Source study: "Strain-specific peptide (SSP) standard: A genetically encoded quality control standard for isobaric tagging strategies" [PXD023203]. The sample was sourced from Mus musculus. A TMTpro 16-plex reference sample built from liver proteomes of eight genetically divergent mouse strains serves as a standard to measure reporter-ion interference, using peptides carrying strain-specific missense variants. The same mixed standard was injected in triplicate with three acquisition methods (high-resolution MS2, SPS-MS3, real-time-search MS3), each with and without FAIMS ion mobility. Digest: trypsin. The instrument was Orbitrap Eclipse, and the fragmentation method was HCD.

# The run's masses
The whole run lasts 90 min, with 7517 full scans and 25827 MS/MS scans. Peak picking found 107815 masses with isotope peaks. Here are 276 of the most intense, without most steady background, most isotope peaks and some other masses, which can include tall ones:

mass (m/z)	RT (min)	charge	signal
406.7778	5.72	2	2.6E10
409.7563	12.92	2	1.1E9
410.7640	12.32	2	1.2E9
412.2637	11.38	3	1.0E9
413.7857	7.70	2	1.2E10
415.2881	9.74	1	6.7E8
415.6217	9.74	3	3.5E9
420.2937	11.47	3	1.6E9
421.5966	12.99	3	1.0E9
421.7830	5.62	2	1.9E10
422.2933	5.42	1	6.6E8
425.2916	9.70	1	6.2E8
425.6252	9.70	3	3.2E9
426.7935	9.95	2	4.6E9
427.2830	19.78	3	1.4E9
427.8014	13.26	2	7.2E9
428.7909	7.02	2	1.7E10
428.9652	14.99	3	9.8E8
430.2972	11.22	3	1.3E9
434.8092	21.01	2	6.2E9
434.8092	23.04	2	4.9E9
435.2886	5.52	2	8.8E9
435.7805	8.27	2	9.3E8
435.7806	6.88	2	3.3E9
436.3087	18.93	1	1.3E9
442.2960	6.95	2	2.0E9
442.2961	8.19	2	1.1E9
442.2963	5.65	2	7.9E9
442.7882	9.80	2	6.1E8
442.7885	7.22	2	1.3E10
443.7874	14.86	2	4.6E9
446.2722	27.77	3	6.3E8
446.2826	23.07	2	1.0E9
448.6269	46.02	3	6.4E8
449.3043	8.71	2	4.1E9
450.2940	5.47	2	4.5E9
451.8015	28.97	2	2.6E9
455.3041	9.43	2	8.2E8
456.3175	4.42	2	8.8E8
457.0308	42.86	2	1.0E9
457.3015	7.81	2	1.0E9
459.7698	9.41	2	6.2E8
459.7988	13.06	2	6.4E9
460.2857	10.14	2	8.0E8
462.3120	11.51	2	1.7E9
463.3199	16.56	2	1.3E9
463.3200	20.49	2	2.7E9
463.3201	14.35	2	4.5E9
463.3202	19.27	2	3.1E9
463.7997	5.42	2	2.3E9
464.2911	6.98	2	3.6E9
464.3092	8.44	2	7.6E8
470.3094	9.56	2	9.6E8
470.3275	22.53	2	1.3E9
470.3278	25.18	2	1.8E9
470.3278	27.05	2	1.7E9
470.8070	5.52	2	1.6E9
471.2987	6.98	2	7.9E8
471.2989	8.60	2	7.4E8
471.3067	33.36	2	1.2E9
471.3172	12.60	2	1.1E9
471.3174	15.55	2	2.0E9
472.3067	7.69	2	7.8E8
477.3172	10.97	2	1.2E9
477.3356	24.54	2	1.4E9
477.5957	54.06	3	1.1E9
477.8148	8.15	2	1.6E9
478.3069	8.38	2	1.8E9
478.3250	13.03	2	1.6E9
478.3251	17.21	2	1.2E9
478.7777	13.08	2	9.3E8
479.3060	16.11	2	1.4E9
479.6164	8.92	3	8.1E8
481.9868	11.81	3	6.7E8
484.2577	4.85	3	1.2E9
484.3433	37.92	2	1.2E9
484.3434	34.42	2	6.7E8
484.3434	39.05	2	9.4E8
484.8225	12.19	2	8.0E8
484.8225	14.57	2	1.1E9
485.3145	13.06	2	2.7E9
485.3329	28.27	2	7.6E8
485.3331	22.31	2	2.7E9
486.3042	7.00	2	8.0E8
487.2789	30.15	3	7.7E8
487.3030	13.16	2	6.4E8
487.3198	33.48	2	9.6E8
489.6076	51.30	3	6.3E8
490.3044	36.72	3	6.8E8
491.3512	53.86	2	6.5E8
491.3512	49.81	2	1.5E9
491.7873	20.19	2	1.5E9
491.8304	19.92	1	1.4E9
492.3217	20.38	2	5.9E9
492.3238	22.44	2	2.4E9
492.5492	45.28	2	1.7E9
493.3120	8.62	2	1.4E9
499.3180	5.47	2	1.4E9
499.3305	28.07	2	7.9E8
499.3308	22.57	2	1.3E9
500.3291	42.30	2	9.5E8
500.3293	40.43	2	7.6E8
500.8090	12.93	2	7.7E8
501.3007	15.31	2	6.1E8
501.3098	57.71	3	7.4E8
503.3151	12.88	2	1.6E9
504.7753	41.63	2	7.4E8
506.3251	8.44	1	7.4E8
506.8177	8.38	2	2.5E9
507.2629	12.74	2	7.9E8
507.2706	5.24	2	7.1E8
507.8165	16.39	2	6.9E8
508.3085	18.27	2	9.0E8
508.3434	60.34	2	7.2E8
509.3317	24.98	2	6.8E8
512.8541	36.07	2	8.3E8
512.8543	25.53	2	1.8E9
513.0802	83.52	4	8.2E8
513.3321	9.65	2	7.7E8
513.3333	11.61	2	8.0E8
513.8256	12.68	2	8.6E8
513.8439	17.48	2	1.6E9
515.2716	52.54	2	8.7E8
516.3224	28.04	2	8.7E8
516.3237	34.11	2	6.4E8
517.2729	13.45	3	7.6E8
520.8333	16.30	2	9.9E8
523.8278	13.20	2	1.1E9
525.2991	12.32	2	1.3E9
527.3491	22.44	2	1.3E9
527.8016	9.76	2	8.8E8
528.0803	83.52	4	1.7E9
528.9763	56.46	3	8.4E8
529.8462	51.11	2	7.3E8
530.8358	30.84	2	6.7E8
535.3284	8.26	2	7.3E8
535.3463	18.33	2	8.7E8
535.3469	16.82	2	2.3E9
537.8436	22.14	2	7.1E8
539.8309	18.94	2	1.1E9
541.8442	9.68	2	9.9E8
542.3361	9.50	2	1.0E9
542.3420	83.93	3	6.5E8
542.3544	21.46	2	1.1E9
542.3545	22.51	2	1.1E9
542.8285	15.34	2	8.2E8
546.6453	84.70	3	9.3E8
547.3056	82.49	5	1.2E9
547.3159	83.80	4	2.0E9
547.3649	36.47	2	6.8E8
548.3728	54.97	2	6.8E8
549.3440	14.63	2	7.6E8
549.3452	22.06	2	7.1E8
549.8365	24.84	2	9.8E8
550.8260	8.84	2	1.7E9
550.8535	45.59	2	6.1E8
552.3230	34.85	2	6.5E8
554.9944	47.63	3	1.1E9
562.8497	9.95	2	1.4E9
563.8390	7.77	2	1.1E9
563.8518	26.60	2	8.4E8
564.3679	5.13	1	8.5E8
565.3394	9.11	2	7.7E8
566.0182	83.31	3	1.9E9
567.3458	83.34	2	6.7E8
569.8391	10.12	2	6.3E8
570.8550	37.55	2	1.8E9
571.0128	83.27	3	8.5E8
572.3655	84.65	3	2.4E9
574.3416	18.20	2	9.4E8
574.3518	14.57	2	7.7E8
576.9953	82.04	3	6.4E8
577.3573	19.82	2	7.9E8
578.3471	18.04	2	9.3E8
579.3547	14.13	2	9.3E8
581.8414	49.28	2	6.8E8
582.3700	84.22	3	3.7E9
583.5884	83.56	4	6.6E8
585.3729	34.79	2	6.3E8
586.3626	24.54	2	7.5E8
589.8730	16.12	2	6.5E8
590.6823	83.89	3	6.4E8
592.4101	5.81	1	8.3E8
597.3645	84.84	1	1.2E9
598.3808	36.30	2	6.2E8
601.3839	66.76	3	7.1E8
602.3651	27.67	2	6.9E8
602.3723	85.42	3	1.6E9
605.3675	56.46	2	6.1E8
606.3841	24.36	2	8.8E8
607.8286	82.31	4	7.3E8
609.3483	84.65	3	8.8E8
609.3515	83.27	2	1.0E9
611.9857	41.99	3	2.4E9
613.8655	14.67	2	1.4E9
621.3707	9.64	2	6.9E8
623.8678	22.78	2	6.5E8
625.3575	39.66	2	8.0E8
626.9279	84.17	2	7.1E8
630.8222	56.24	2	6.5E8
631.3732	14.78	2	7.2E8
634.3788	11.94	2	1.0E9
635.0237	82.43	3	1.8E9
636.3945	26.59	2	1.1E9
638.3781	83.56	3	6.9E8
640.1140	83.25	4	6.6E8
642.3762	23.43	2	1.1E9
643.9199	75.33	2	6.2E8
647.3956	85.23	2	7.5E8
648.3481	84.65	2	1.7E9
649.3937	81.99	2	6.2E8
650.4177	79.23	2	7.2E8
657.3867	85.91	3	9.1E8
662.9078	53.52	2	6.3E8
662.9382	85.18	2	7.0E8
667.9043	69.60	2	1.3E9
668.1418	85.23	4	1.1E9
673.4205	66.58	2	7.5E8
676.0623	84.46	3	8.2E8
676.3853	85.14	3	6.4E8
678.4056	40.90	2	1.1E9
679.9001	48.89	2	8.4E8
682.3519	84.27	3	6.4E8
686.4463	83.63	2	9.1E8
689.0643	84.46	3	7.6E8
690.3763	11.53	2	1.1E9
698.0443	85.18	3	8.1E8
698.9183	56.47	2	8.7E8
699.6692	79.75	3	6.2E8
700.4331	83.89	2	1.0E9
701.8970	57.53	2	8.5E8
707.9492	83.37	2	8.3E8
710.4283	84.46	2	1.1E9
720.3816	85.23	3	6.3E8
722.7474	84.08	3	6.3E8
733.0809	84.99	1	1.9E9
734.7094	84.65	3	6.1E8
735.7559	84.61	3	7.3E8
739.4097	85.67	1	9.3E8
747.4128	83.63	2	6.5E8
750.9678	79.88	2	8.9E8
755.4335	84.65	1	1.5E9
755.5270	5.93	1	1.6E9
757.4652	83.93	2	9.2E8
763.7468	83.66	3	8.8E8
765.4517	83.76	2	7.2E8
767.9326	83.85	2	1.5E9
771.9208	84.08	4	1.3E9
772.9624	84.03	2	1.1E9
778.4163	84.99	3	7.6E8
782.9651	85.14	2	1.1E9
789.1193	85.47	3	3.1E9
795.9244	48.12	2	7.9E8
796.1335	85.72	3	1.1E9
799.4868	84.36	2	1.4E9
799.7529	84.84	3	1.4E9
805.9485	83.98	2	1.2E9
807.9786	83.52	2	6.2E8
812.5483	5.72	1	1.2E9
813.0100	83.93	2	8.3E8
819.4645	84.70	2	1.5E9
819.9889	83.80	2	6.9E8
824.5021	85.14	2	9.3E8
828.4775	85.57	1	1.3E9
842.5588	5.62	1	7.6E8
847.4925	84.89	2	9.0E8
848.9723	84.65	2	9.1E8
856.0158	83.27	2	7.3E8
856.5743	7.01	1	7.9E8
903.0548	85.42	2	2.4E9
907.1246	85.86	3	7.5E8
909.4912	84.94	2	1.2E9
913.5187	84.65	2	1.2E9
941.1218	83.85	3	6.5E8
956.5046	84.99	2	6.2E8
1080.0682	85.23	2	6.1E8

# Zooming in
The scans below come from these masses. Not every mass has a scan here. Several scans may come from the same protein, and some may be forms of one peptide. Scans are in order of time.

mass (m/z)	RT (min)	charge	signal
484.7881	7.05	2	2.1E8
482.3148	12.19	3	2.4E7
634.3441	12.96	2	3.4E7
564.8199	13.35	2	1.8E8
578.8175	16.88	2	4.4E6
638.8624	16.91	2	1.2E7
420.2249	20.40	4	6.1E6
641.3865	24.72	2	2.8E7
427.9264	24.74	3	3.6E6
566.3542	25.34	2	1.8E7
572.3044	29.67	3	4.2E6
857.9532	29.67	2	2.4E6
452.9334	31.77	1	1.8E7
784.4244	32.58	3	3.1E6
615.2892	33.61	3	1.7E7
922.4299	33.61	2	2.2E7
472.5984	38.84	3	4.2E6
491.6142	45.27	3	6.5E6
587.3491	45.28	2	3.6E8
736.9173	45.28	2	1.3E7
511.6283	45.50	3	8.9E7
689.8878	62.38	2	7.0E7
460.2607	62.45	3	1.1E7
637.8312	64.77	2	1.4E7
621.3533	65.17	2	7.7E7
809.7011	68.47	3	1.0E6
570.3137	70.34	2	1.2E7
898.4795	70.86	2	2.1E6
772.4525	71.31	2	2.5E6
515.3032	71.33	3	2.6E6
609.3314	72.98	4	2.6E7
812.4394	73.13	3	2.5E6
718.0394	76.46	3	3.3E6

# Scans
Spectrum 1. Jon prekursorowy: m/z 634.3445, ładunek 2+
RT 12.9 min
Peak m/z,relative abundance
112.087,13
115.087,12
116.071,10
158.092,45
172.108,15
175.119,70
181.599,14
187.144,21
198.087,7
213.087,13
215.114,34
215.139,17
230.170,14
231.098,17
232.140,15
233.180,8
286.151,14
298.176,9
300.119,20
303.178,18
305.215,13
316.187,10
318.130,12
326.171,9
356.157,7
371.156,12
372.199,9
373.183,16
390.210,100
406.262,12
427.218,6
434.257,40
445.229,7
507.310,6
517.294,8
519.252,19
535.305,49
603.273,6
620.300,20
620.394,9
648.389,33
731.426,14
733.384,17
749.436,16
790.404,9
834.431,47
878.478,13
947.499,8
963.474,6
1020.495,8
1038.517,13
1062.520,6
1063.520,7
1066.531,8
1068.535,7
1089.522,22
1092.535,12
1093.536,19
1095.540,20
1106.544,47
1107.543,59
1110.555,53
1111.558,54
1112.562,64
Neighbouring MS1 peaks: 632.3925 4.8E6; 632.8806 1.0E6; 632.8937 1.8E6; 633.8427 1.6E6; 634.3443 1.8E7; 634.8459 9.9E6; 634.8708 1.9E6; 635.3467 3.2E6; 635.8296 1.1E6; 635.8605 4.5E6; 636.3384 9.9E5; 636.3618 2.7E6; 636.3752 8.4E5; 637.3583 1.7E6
What it could be:
1. [+304.2071]-ETITESAGR, 0.99
What each peak is:
175.119: y1
232.140: y2
303.178: y3
390.210: y4
519.252: y5
620.300: y6
733.384: y7
834.431: y8
434.257: b1
535.305: b2
648.389: b3
749.436: b4
878.478: b5
158.092: y1-NH3
215.114: y2-NH3
286.151: y3-NH3
372.199: y4-H2O
373.183: y4-NH3
603.273: y6-NH3
517.294: b2-H2O
731.426: b4-H2O
947.499: b6-H2O
406.262: a1
507.310: a2
620.394: a3
187.144: TI-CO internal
213.087: TE-H2O internal
215.139: TI internal
231.098: TE internal
298.176: TIT-H2O internal
300.119: TES-H2O internal
316.187: TIT internal
318.130: TES internal
445.229: TITE internal
112.087: imm(R-NH3)
305.215: tag ion

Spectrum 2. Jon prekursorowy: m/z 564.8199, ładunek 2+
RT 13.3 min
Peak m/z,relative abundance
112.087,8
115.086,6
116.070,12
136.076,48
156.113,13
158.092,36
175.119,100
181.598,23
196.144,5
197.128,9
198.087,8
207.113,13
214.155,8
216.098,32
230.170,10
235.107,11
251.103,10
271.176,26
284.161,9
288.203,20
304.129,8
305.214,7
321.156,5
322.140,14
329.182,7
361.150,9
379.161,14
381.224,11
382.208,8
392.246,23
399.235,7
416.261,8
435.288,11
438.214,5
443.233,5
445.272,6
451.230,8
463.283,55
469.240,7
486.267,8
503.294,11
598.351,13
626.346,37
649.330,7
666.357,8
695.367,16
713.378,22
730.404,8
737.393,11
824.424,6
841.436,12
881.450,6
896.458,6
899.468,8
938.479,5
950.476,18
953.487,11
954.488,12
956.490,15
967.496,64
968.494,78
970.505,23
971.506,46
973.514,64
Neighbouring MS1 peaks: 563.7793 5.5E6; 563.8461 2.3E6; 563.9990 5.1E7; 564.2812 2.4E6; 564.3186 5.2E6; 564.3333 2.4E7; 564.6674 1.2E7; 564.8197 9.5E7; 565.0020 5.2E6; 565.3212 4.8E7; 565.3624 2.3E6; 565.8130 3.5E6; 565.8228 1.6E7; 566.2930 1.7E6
What it could be:
1. [+304.2071]-SAYSQIR, 0.99
What each peak is:
175.119: y1
288.203: y2
416.261: y3
503.294: y4
666.357: y5
737.393: y6
392.246: b1
463.283: b2
626.346: b3
713.378: b4
841.436: b5
158.092: y1-NH3
271.176: y2-NH3
399.235: y3-NH3
486.267: y4-NH3
649.330: y5-NH3
445.272: b2-H2O
695.367: b4-H2O
435.288: a2
598.351: a3
198.087: SQ-H2O internal
207.113: AY-CO internal
216.098: SQ internal
235.107: AY internal
251.103: YS internal
304.129: AYS-H2O internal
322.140: AYS internal
329.182: SQI internal
361.150: YSQ-H2O internal
379.161: YSQ internal
112.087: imm(R-NH3)
136.076: imm(Y)
305.214: tag ion

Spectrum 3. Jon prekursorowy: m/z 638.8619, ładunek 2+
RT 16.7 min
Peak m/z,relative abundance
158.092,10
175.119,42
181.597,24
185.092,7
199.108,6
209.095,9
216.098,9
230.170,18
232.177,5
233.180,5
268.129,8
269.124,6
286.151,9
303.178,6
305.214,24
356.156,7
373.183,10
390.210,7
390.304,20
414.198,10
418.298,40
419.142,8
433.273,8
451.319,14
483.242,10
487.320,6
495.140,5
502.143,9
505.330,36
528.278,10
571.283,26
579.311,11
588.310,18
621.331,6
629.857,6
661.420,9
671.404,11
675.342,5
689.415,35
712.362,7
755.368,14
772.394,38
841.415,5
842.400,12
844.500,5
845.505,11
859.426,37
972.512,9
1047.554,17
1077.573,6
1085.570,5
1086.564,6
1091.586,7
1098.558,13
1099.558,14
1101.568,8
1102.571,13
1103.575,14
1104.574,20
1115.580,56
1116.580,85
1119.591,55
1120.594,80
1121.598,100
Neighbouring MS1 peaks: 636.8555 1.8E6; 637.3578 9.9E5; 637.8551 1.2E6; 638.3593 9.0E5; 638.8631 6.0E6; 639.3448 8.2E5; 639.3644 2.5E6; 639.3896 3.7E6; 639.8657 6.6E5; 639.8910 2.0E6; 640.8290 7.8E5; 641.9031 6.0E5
What it could be:
1. [+304.2071]-LSPSPTSQR, 0.99
What each peak is:
175.119: y1
303.178: y2
390.210: y3
588.310: y5
675.342: y6
772.394: y7
859.426: y8
418.298: b1
505.330: b2
689.415: b4
158.092: y1-NH3
286.151: y2-NH3
373.183: y3-NH3
571.283: y5-NH3
755.368: y7-NH3
841.415: y8-H2O
842.400: y8-NH3
487.320: b2-H2O
671.404: b4-H2O
1085.570: b8-NH3
390.304: a1
661.420: a4
629.857: p-H2O^2
414.198: PTSQ internal
305.214: tag ion
1086.564: b8-NH3 13C

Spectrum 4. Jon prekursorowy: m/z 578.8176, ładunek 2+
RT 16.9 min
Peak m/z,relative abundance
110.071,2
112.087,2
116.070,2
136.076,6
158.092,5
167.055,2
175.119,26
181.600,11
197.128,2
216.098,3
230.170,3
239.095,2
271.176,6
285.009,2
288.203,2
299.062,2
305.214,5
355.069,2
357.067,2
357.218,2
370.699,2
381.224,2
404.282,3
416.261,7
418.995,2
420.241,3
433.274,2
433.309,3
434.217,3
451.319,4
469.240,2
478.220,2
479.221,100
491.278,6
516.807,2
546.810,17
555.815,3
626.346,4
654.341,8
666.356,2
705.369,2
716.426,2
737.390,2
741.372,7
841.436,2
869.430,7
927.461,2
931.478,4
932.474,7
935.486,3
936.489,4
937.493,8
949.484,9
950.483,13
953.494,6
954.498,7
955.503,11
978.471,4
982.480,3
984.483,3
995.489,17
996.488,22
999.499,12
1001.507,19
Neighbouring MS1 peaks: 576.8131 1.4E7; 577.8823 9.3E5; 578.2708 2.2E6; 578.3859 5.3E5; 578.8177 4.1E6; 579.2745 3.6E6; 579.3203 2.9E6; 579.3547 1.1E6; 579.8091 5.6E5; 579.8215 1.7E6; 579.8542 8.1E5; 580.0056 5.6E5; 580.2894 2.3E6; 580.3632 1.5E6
Relative to scan 2, the neutral mass is about 28.00 Da heavier. Shared peaks include that scan's y1, y2, y3, y5 and y6. Moved by the same mass: scan 2's b1 to 420.241, b2 to 491.278, b3 to 654.341, b4 to 741.372, b5 to 869.430.
What it could be:
1. [+304.2071]-S[+27.9949]AYSQIR, 0.90
What each peak is:
175.119: y1
288.203: y2
416.261: y3
666.356: y5
737.390: y6
420.241: b1
491.278: b2
654.341: b3
741.372: b4
869.430: b5
158.092: y1-NH3
271.176: y2-NH3
626.346: a3
841.436: a5
112.087: imm(R-NH3)
136.076: imm(Y)
305.214: tag ion

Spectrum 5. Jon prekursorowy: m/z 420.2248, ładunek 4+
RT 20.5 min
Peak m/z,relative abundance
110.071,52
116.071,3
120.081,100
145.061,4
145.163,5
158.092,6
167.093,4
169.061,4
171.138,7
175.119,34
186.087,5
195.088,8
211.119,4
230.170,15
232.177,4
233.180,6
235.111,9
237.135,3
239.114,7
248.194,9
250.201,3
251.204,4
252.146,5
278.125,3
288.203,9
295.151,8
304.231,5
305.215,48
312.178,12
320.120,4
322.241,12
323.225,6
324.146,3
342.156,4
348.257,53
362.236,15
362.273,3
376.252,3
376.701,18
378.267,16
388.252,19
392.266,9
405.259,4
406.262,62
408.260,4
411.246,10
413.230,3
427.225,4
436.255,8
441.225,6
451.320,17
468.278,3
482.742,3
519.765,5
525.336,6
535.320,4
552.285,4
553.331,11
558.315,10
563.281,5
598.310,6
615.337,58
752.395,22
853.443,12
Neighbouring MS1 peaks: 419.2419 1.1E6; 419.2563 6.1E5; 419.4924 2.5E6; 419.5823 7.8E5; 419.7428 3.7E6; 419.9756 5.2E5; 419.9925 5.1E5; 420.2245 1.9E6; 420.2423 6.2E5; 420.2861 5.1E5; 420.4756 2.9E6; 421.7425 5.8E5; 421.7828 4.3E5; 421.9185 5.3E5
What it could be:
1. [+304.2071]-TFSGQTHGFVHR, 0.99
What each peak is:
175.119: y1
312.178: y2
411.246: y3
558.315: y4
615.337: y5
752.395: y6
376.701: y6^2
853.443: y7
427.225: y7^2
519.765: y9^2
563.281: y10^2
406.262: b1
553.331: b2
158.092: y1-NH3
295.151: y2-NH3
598.310: y5-NH3
482.742: y8-NH3^2
535.320: b2-H2O
378.267: a1
525.336: a2
145.061: SG internal
167.093: HG-CO internal
186.087: GQ internal
195.088: HG internal
211.119: TH-CO internal
237.135: VH internal
239.114: TH internal
342.156: HGF internal
441.225: HGFV internal
110.071: imm(H)
120.081: imm(F)
305.215: tag ion

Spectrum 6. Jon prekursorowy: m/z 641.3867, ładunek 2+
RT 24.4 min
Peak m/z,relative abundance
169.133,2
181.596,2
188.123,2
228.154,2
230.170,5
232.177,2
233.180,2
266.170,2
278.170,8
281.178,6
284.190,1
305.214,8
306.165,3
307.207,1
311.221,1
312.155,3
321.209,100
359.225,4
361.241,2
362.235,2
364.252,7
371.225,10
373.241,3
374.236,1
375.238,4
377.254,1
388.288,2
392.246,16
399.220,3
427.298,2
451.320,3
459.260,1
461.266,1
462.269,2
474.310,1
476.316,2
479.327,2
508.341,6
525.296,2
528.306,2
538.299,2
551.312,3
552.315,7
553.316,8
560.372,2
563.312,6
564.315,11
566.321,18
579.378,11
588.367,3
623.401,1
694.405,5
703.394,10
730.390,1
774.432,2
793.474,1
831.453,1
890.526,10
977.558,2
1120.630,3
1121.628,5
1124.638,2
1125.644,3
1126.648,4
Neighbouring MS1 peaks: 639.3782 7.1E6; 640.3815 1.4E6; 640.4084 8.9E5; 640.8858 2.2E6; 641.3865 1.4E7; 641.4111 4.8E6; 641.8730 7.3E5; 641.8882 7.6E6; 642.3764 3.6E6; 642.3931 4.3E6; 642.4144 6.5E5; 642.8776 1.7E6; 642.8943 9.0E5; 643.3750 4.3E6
What it could be:
1. [+304.2071]-SPVDAGK[+304.2071], 0.99
What each peak is:
451.320: y1
508.341: y2
579.378: y3
694.405: y4
793.474: y5
890.526: y6
392.246: b1
588.367: b3
703.394: b4
774.432: b5
831.453: b6
364.252: a1
560.372: a3
312.155: PVD internal
305.214: tag ion

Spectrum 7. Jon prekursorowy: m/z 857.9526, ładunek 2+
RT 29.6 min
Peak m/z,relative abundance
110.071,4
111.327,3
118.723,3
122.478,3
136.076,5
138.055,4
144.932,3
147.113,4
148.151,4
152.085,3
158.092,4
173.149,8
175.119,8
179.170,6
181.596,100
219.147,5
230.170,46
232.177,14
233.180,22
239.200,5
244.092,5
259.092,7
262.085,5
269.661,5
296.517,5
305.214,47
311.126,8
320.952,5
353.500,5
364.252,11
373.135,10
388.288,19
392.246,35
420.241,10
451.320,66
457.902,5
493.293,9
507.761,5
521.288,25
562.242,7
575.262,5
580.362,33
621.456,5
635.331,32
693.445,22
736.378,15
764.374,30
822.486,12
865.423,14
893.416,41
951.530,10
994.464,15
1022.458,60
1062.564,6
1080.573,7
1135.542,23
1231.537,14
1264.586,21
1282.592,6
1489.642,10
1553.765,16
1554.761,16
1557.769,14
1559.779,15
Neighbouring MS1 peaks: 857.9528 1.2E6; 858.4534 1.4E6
What it could be:
1. [+304.2071]-SENEEELEK[+304.2071], 0.99
What each peak is:
451.320: y1
580.362: y2
693.445: y3
822.486: y4
951.530: y5
1080.573: y6
392.246: b1
521.288: b2
635.331: b3
764.374: b4
893.416: b5
1022.458: b6
1135.542: b7
1264.586: b8
1062.564: y6-H2O
364.252: a1
493.293: a2
736.378: a4
865.423: a5
994.464: a6
244.092: EN internal
259.092: EE internal
373.135: ENE internal
305.214: tag ion

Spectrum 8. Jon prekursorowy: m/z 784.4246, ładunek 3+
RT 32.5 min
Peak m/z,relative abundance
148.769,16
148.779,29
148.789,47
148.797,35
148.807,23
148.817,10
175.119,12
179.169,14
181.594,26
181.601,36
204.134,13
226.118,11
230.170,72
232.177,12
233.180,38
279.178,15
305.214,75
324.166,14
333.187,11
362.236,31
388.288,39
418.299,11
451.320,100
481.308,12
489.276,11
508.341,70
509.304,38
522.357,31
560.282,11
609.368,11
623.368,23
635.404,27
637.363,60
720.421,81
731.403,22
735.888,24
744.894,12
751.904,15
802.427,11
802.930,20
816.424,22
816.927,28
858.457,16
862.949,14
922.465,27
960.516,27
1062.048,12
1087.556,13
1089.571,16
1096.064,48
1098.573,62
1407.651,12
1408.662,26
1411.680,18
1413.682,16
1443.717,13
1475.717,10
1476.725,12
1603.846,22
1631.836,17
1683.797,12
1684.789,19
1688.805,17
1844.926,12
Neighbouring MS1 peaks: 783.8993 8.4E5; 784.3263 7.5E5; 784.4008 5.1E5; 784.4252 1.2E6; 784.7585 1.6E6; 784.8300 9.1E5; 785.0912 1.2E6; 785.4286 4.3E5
What it could be:
1. [+304.2071]-GFQPSRPTAQQEPDGK[+304.2071], 0.99
What each peak is:
451.320: y1
508.341: y2
623.368: y3
720.421: y4
362.236: b1
509.304: b2
637.363: b3
489.276: b6^2
751.904: b11^2
1631.836: b12
816.424: b12^2
922.465: b14^2
960.516: b6-NH3
481.308: a2
609.368: a3
1603.846: a12
305.214: tag ion
816.927: b12^2 13C

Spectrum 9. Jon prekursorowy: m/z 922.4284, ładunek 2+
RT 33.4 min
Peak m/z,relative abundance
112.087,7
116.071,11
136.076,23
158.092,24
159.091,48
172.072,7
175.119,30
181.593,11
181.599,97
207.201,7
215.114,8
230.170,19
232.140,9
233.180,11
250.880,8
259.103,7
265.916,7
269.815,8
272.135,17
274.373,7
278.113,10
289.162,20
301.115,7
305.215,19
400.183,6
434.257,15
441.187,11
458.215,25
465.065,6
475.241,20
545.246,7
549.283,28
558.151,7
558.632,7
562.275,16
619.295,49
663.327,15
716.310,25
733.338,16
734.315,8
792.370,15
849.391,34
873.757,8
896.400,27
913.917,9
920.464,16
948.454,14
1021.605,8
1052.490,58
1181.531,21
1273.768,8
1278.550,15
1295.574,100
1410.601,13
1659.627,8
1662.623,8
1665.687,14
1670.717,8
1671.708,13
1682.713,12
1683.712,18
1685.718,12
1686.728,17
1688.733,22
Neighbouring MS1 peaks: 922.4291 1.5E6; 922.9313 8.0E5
What it could be:
1. [+304.2071]-EDNEGVYNGSWGGR, 0.99
What each peak is:
175.119: y1
232.140: y2
289.162: y3
475.241: y4
562.275: y5
619.295: y6
733.338: y7
896.400: y8
1052.490: y10
1181.531: y11
1295.574: y12
1410.601: y13
434.257: b1
549.283: b2
663.327: b3
792.370: b4
849.391: b5
948.454: b6
158.092: y1-NH3
215.114: y2-NH3
272.135: y3-NH3
458.215: y4-NH3
545.246: y5-NH3
716.310: y7-NH3
1278.550: y12-NH3
920.464: a6
913.917: p-NH3^2
172.072: NG internal
259.103: NGS internal
278.113: YN internal
301.115: NEG internal
400.183: NEGV internal
112.087: imm(R-NH3)
136.076: imm(Y)
159.091: imm(W)
305.215: tag ion

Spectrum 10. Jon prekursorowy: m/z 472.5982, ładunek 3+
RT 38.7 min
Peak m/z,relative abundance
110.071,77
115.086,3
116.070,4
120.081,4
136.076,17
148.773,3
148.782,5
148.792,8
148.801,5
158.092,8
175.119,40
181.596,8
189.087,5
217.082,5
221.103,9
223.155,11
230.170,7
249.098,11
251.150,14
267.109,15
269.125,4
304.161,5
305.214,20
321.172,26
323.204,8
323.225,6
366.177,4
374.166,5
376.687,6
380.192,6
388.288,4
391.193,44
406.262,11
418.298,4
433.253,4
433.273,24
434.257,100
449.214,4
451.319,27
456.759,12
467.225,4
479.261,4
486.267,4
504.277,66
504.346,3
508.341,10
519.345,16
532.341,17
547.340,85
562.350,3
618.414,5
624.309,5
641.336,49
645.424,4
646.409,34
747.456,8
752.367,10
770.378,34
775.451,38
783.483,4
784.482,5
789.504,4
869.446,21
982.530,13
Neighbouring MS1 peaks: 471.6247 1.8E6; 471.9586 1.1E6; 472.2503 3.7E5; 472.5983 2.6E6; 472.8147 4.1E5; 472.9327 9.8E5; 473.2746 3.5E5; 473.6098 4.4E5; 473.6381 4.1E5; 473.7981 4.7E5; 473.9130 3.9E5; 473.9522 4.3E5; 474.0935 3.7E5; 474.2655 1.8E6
What it could be:
1. [+304.2071]-EIVEHLSER, 0.99
What each peak is:
175.119: y1
304.161: y2
391.193: y3
504.277: y4
641.336: y5
321.172: y5^2
770.378: y6
869.446: y7
982.530: y8
434.257: b1
547.340: b2
646.409: b3
775.451: b4
456.759: b5^2
158.092: y1-NH3
374.166: y3-NH3
486.267: y4-H2O
624.309: y5-NH3
752.367: y6-H2O
376.687: y6-H2O^2
406.262: a1
519.345: a2
618.414: a3
747.456: a4
189.087: SE-CO internal
217.082: SE internal
223.155: HL-CO internal
249.098: EH-H2O internal
251.150: HL internal
267.109: EH internal
366.177: VEH internal
380.192: EHL internal
467.225: EHLS internal
479.261: IVEH internal
110.071: imm(H)
305.214: tag ion

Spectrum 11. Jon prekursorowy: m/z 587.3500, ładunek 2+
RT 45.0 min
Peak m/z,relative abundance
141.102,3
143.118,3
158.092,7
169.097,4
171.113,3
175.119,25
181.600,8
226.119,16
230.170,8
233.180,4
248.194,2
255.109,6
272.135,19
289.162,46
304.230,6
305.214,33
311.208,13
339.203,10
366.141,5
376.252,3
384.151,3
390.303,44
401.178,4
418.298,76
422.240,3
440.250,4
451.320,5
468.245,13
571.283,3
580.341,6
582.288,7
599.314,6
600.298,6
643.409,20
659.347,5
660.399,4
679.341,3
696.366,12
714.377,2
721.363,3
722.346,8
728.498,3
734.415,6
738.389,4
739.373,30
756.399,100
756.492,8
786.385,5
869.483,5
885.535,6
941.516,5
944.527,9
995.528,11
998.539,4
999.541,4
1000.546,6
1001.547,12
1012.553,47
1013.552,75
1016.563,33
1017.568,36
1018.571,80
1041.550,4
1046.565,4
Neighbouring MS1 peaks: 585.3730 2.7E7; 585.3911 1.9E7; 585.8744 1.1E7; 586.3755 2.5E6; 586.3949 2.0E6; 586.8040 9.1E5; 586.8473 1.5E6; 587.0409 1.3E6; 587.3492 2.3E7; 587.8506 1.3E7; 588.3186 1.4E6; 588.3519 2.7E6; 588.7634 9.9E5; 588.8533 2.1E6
What it could be:
1. [+304.2071]-IPAGLENR, 0.95
What each peak is:
175.119: y1
289.162: y2
659.347: y6
756.399: y7
418.298: b1
643.409: b4
756.492: b5
885.535: b6
158.092: y1-NH3
272.135: y2-NH3
401.178: y3-NH3
571.283: y5-NH3
738.389: y7-H2O
739.373: y7-NH3
390.303: a1
728.498: a5
141.102: PA-CO internal
143.118: GL-CO internal
169.097: PA internal
171.113: GL internal
226.119: PAG internal
339.203: PAGL internal
468.245: PAGLE internal
582.288: PAGLEN internal
305.214: tag ion

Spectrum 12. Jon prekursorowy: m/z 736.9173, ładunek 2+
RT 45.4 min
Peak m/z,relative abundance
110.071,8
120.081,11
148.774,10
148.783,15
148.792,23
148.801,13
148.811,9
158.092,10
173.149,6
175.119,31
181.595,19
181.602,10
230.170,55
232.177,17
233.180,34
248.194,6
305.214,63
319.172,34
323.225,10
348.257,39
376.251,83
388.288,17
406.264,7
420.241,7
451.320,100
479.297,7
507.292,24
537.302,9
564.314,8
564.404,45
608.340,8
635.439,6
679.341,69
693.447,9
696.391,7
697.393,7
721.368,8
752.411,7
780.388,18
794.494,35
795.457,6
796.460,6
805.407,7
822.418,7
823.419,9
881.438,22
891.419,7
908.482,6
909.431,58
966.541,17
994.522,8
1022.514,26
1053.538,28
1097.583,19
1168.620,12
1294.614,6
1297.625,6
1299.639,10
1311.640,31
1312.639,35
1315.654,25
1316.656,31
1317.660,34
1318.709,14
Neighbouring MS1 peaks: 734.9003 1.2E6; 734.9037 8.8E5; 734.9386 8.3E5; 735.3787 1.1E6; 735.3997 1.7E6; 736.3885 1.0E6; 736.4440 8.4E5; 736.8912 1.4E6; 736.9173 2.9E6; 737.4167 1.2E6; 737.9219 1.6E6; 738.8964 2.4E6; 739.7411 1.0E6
What it could be:
1. [+304.2071]-AMGDTEIK[+304.2071], 0.99
What each peak is:
451.320: y1
564.404: y2
693.447: y3
794.494: y4
966.541: y6
1097.583: y7
376.251: b1
507.292: b2
564.314: b3
679.341: b4
780.388: b5
909.431: b6
1022.514: b7
891.419: b6-H2O
348.257: a1
479.297: a2
881.438: a6
994.522: a7
305.214: tag ion

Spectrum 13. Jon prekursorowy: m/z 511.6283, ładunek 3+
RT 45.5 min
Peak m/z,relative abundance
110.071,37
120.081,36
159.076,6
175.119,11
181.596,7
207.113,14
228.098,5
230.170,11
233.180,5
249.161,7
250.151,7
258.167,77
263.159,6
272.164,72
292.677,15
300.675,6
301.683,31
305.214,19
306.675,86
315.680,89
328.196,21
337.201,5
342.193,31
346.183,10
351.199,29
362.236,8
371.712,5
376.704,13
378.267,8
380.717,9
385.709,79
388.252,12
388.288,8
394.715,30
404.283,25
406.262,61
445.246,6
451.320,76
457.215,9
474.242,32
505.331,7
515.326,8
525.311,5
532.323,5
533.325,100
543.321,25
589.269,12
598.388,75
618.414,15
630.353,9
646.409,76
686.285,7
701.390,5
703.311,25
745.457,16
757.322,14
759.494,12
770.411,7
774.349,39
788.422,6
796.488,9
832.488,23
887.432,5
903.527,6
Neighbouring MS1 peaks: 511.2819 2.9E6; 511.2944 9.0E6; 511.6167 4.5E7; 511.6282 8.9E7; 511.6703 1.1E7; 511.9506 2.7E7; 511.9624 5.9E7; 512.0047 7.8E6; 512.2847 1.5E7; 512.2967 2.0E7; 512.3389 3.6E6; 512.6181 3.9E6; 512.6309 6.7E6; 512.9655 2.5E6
What it could be:
1. [+304.2071]-THSASFFK[+304.2071], 0.99
What each peak is:
451.320: y1
598.388: y2
745.457: y3
832.488: y4
903.527: y5
406.262: b1
543.321: b2
272.164: b2^2
630.353: b3
315.680: b3^2
701.390: b4
351.199: b4^2
788.422: b5
394.715: b5^2
525.311: b2-H2O
263.159: b2-H2O^2
306.675: b3-H2O^2
342.193: b4-H2O^2
770.411: b5-H2O
385.709: b5-H2O^2
378.267: a1
515.326: a2
159.076: SA internal
110.071: imm(H)
120.081: imm(F)
305.214: tag ion

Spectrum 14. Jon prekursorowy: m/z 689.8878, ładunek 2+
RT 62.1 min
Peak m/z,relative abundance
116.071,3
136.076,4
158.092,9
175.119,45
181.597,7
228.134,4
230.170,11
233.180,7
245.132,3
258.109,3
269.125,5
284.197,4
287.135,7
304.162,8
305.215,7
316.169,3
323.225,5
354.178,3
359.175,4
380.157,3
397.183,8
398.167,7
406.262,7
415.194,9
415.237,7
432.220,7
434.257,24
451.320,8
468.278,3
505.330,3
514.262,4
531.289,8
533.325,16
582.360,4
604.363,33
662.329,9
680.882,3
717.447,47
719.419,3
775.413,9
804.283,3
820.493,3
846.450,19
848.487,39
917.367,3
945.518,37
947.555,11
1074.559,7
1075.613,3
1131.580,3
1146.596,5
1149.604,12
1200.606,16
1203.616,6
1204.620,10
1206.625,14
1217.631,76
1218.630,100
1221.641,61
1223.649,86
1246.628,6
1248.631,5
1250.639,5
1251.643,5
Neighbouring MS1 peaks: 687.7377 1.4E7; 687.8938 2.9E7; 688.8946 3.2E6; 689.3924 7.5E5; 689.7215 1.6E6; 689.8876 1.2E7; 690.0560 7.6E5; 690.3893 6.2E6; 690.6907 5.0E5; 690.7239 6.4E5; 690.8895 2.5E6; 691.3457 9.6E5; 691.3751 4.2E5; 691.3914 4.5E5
What it could be:
1. [+304.2071]-EVALMVQER, 0.99
What each peak is:
175.119: y1
304.162: y2
432.220: y3
531.289: y4
662.329: y5
775.413: y6
846.450: y7
945.518: y8
434.257: b1
533.325: b2
604.363: b3
717.447: b4
848.487: b5
947.555: b6
1075.613: b7
158.092: y1-NH3
287.135: y2-NH3
415.194: y3-NH3
514.262: y4-NH3
406.262: a1
505.330: a2
820.493: a5
680.882: p-H2O^2
284.197: VAL internal
316.169: ALM internal
359.175: MVQ internal
415.237: VALM internal
305.215: tag ion

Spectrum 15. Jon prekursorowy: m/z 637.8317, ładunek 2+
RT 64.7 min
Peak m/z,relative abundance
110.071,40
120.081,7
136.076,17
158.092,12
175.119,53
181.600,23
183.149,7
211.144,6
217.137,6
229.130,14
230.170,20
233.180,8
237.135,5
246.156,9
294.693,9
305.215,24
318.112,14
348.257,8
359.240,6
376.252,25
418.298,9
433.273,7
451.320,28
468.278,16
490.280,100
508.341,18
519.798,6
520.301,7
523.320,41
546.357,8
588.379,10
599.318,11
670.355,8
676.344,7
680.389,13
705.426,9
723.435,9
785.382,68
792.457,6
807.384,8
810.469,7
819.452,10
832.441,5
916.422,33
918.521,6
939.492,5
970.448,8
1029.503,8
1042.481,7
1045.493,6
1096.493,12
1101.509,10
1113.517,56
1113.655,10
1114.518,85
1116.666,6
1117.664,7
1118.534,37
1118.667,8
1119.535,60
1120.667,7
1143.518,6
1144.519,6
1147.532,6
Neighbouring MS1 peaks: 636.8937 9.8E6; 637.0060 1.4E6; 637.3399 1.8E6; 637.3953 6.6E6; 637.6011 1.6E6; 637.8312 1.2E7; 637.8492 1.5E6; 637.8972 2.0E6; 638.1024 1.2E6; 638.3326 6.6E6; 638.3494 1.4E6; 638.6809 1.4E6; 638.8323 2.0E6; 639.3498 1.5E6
What it could be:
1. [+304.2071]-YMADMIAR, 0.99
What each peak is:
175.119: y1
246.156: y2
359.240: y3
490.280: y4
676.344: y6
807.384: y7
468.278: b1
599.318: b2
670.355: b3
785.382: b4
916.422: b5
1029.503: b6
158.092: y1-NH3
229.130: y2-NH3
318.112: MAD internal
136.076: imm(Y)
305.215: tag ion

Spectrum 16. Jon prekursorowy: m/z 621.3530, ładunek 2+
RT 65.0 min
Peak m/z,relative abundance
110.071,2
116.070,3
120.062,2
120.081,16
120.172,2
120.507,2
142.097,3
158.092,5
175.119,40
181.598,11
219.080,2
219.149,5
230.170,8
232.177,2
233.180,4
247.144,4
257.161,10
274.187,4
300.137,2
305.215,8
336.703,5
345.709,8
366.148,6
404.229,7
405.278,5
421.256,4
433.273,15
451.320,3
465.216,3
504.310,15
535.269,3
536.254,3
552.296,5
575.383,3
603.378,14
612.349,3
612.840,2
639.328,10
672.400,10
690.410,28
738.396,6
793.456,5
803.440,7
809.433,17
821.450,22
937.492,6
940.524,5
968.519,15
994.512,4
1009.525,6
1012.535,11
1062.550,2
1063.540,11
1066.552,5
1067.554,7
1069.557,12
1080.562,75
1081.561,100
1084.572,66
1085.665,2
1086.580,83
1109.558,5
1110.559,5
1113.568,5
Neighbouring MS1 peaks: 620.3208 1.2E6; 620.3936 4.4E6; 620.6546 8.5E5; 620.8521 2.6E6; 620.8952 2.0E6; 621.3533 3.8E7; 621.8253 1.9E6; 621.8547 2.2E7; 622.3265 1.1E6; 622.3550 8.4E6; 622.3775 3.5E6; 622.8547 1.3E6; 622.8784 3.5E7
What it could be:
1. [+304.2071]-QAVSMFVR, 0.99
What each peak is:
175.119: y1
274.187: y2
421.256: y3
552.296: y4
639.328: y5
738.396: y6
809.433: y7
433.273: b1
504.310: b2
603.378: b3
690.410: b4
821.450: b5
968.519: b6
158.092: y1-NH3
257.161: y2-NH3
404.229: y3-NH3
535.269: y4-NH3
672.400: b4-H2O
803.440: b5-H2O
405.278: a1
575.383: a3
793.456: a5
940.524: a6
612.349: p-H2O^2
612.840: p-NH3^2
366.148: SMF internal
465.216: VSMF internal
120.081: imm(F)
305.215: tag ion

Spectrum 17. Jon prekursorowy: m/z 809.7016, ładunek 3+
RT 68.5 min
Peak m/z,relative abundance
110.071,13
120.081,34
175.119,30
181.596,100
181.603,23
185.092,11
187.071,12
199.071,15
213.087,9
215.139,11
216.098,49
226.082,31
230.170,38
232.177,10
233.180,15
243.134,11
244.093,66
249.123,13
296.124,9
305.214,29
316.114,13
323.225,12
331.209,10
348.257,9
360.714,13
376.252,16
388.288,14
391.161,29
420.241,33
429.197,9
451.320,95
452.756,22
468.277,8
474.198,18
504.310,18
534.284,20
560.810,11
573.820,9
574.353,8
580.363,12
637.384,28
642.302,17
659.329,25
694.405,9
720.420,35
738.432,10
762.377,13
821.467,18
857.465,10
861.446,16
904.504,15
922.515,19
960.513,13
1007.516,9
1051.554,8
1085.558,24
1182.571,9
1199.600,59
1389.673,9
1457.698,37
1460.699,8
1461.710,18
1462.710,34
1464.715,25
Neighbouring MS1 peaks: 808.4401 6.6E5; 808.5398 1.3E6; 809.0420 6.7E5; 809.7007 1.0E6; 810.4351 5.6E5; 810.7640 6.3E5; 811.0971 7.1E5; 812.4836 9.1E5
What it could be: no peptide assigned

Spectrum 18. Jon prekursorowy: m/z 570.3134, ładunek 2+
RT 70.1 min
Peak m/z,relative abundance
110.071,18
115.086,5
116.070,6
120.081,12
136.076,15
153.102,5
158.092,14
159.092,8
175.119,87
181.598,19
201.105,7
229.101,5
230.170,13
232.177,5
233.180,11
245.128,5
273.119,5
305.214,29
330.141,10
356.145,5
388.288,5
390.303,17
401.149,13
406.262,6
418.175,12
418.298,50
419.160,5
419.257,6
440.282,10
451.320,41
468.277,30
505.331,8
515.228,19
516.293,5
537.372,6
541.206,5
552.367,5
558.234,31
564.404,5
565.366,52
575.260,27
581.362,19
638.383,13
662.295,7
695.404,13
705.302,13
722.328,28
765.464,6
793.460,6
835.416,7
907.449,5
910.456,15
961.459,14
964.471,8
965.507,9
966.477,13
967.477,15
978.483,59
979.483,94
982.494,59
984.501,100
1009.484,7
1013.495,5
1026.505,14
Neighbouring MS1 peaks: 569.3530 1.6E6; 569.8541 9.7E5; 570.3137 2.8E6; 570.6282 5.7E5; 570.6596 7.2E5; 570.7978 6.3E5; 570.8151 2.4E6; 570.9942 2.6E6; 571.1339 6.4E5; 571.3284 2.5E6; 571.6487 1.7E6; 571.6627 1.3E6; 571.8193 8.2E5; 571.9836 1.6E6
What it could be:
1. [+304.2071]-IFPMGDR, 0.98
What each peak is:
175.119: y1
575.260: y5
722.328: y6
418.298: b1
565.366: b2
793.460: b4
965.507: b6
158.092: y1-NH3
273.119: y2-NH3
330.141: y3-NH3
558.234: y5-NH3
705.302: y6-NH3
390.303: a1
537.372: a2
765.464: a4
401.149: PMGD internal
120.081: imm(F)
305.214: tag ion

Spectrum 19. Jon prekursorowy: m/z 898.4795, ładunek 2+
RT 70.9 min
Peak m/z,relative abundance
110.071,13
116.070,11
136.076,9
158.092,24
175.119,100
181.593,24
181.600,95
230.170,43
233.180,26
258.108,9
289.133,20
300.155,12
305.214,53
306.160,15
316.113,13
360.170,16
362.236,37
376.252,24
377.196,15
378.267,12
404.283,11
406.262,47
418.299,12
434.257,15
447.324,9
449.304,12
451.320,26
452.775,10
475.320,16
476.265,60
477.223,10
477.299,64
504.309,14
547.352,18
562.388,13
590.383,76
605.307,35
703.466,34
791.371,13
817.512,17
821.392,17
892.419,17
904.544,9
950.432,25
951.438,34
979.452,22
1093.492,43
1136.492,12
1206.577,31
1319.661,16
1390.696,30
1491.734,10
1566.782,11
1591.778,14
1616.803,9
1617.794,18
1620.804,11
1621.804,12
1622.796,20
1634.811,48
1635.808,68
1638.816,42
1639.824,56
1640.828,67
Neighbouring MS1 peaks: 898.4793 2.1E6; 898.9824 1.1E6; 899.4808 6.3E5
What it could be:
1. [+304.2071]-TALINSTGEEVAMR, 0.99
What each peak is:
175.119: y1
306.160: y2
377.196: y3
476.265: y4
605.307: y5
791.371: y7
892.419: y8
979.452: y9
1093.492: y10
1206.577: y11
1319.661: y12
1390.696: y13
406.262: b1
477.299: b2
590.383: b3
703.466: b4
817.512: b5
904.544: b6
158.092: y1-NH3
289.133: y2-NH3
360.170: y3-NH3
378.267: a1
449.304: a2
562.388: a3
300.155: EVA internal
316.113: GEE internal
305.214: tag ion

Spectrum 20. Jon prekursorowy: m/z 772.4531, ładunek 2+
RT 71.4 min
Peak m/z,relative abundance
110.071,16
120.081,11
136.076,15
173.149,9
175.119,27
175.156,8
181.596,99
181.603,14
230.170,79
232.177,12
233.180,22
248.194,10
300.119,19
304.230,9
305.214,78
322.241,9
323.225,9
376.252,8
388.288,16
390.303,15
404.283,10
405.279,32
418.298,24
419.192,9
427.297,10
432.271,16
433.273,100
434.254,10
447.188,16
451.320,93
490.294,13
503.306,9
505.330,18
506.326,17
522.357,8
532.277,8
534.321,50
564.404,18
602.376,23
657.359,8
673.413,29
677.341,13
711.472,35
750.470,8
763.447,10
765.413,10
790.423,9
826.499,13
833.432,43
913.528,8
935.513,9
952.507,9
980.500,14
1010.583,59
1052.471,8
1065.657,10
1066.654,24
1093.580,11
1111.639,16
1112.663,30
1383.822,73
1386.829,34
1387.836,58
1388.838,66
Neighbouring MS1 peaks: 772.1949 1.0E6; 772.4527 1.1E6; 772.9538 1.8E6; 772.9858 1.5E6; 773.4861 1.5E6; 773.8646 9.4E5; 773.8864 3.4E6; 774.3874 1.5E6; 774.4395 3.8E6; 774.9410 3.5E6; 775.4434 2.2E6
What it could be:
1. [+304.2071]-QTPSDFLK[+304.2071], 0.99
What each peak is:
451.320: y1
564.404: y2
711.472: y3
826.499: y4
913.528: y5
1010.583: y6
1111.639: y7
433.273: b1
534.321: b2
833.432: b5
980.500: b6
1093.580: b7
405.279: a1
506.326: a2
952.507: a6
763.447: p-H2O^2
300.119: PSD internal
447.188: PSDF internal
120.081: imm(F)
305.214: tag ion

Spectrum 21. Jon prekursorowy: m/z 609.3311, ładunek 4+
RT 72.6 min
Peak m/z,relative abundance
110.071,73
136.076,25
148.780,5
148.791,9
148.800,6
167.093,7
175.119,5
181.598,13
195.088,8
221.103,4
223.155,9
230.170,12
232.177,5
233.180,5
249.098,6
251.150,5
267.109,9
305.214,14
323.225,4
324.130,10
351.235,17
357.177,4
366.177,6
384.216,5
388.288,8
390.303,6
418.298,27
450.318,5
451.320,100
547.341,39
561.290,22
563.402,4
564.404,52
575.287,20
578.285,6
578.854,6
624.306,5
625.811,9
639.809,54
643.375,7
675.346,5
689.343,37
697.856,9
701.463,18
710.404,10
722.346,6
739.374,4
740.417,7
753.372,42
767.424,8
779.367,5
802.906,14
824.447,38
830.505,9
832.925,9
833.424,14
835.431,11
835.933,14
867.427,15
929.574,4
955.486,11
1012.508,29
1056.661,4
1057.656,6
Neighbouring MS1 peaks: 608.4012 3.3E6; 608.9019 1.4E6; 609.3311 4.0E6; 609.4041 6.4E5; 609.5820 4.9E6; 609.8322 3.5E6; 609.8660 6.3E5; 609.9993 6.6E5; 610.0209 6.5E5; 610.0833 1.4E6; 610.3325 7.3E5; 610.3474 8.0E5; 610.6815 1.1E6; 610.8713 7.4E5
What it could be:
1. [+304.2071]-LEYGGMGHEVQVEHIK[+304.2071], 0.99
What each peak is:
451.320: y1
564.404: y2
701.463: y3
351.235: y3^2
830.505: y4
929.574: y5
578.854: y7^2
643.375: y8^2
740.417: y10^2
418.298: b1
547.341: b2
710.404: b3
767.424: b4
824.447: b5
955.486: b6
1012.508: b7
575.287: b8^2
639.809: b9^2
689.343: b10^2
753.372: b11^2
802.906: b12^2
867.427: b13^2
624.306: b14^3
390.303: a1
167.093: GH-CO internal
195.088: GH internal
223.155: HI-CO internal
249.098: HE-H2O internal
251.150: HI internal
267.109: HE internal
324.130: GHE internal
357.177: EVQ internal
366.177: HEV internal
110.071: imm(H)
136.076: imm(Y)
305.214: tag ion

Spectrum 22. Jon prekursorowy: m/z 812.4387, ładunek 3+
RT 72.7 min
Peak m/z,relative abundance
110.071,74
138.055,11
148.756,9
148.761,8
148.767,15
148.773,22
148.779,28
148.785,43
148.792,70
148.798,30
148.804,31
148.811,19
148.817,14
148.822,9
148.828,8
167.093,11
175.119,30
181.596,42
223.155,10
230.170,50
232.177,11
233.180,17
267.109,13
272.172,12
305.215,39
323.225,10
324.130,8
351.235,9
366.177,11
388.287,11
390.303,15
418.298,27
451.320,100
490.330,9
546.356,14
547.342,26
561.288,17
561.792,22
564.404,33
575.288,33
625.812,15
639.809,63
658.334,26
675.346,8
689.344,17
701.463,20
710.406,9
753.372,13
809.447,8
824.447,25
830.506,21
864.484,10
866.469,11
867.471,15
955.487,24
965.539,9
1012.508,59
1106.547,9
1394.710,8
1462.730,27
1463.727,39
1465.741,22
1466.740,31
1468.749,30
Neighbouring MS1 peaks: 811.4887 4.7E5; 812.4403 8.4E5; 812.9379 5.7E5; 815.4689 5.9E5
What it could be:
1. [+304.2071]-LEYGGMGHEVQVEHIK[+304.2071] via the M+1 peak, 0.99
What each peak is:
451.320: y1
564.404: y2
701.463: y3
351.235: y3^2
830.506: y4
418.298: b1
547.342: b2
710.406: b3
824.447: b5
955.487: b6
1012.508: b7
575.288: b8^2
639.809: b9^2
689.344: b10^2
753.372: b11^2
390.303: a1
324.130: GHE internal
366.177: HEV internal
110.071: imm(H)
305.215: tag ion

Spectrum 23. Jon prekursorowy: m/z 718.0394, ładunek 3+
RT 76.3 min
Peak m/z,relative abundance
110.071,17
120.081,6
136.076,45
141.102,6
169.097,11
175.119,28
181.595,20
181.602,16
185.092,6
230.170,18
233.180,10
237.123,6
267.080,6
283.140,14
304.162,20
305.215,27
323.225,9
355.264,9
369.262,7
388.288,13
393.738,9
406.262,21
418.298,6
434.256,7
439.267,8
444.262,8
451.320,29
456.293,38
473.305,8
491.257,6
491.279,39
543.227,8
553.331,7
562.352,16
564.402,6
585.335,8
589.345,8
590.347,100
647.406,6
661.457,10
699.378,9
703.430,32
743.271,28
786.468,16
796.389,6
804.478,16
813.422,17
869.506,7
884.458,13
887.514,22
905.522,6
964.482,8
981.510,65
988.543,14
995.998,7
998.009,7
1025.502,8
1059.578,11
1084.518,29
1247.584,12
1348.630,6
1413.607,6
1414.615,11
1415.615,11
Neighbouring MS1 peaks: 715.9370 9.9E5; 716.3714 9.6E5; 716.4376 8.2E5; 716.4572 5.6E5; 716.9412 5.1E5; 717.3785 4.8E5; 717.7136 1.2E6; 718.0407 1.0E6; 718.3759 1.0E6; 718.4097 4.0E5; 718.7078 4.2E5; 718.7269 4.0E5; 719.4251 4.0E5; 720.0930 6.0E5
What it could be:
1. [+304.2071]-GEVITTYCPANNEPIAR, 0.99
What each peak is:
175.119: y1
456.293: y4
585.335: y5
699.378: y6
813.422: y7
884.458: y8
981.510: y9
491.257: y9^2
1084.518: y10
1247.584: y11
1348.630: y12
491.279: b2
590.347: b3
703.430: b4
804.478: b5
905.522: b6
439.267: y4-NH3
796.389: y7-NH3
964.482: y9-NH3
786.468: b5-H2O
887.514: b6-H2O
562.352: a3
141.102: PA-CO internal
169.097: PA internal
267.080: YC internal
283.140: PAN internal
136.076: imm(Y)
305.215: tag ion

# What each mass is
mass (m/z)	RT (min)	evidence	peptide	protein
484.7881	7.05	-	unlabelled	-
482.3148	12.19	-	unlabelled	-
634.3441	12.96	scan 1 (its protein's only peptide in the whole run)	[+304.2071]-ETITESAGR	Tmco1 (rests on one peptide)
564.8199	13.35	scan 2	[+304.2071]-SAYSQIR	Aldh7a1
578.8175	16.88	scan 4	[+304.2071]-S[+27.9949]AYSQIR	Aldh7a1
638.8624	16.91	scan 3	[+304.2071]-LSPSPTSQR	Lmna
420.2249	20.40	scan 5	[+304.2071]-TFSGQTHGFVHR	Cmbl
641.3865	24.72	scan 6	[+304.2071]-SPVDAGK[+304.2071]	Cmbl
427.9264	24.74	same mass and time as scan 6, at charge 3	[+304.2071]-SPVDAGK[+304.2071]	Cmbl
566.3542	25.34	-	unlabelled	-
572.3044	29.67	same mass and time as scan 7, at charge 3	[+304.2071]-SENEEELEK[+304.2071]	Mtx1
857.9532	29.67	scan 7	[+304.2071]-SENEEELEK[+304.2071]	Mtx1
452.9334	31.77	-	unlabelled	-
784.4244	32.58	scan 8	[+304.2071]-GFQPSRPTAQQEPDGK[+304.2071]	Copb2
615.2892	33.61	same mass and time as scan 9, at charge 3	[+304.2071]-EDNEGVYNGSWGGR	Aldh7a1
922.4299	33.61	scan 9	[+304.2071]-EDNEGVYNGSWGGR	Aldh7a1
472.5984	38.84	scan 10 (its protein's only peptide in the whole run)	[+304.2071]-EIVEHLSER	Ugt1a6 (rests on one peptide)
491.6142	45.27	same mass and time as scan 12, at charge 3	[+304.2071]-AMGDTEIK[+304.2071]	Copb2
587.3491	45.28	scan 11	[+304.2071]-IPAGLENR	Ddt
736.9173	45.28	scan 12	[+304.2071]-AMGDTEIK[+304.2071]	Copb2
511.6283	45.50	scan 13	[+304.2071]-THSASFFK[+304.2071]	Ddt
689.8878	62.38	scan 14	[+304.2071]-EVALMVQER	Aldh7a1
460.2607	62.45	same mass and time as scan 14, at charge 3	[+304.2071]-EVALMVQER	Aldh7a1
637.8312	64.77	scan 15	[+304.2071]-YMADMIAR	Cmbl
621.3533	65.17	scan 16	[+304.2071]-QAVSMFVR	Aldh7a1
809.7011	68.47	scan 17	unlabelled	-
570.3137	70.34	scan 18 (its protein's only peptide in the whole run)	[+304.2071]-IFPMGDR	Psmb3 (rests on one peptide)
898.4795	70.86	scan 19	[+304.2071]-TALINSTGEEVAMR	Lmna
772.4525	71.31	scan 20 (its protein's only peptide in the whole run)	[+304.2071]-QTPSDFLK[+304.2071]	Lsm6 (rests on one peptide)
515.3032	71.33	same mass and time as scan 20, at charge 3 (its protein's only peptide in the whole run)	[+304.2071]-QTPSDFLK[+304.2071]	Lsm6 (rests on one peptide)
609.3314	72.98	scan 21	[+304.2071]-LEYGGMGHEVQVEHIK[+304.2071]	Cmbl
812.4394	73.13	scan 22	[+304.2071]-LEYGGMGHEVQVEHIK[+304.2071] via the M+1 peak	Cmbl
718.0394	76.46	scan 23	[+304.2071]-GEVITTYCPANNEPIAR	Aldh7a1

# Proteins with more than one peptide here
- Scans 2, 4, 9, 14, 16 and 23: 5 peptides of Alpha-aminoadipic semialdehyde dehydrogenase (Aldh7a1, Q9DBF1). These scans cover residues 49-79, 281-289, 352-358 and 376-383 of its 539 residues.
- Scans 3 and 19: 2 peptides of Prelamin-A/C (Lmna, P48678). These scans cover residues 389-397 and 528-541 of its 665 residues.
- Scans 5, 6, 15, 21 and 22: 4 peptides of Carboxymethylenebutenolidase homolog (Cmbl, Q8R1G2). These scans cover residues 16-31, 37-43, 61-68 and 206-217 of its 245 residues.
- Scans 8 and 12: 2 peptides of Coatomer subunit beta' (Copb2, O55029). These scans cover residues 329-336 and 841-856 of its 905 residues.
- Scans 11 and 13: 2 peptides of D-dopachrome decarboxylase (Ddt, O35215). These scans cover residues 15-22 and 76-83 of its 118 residues.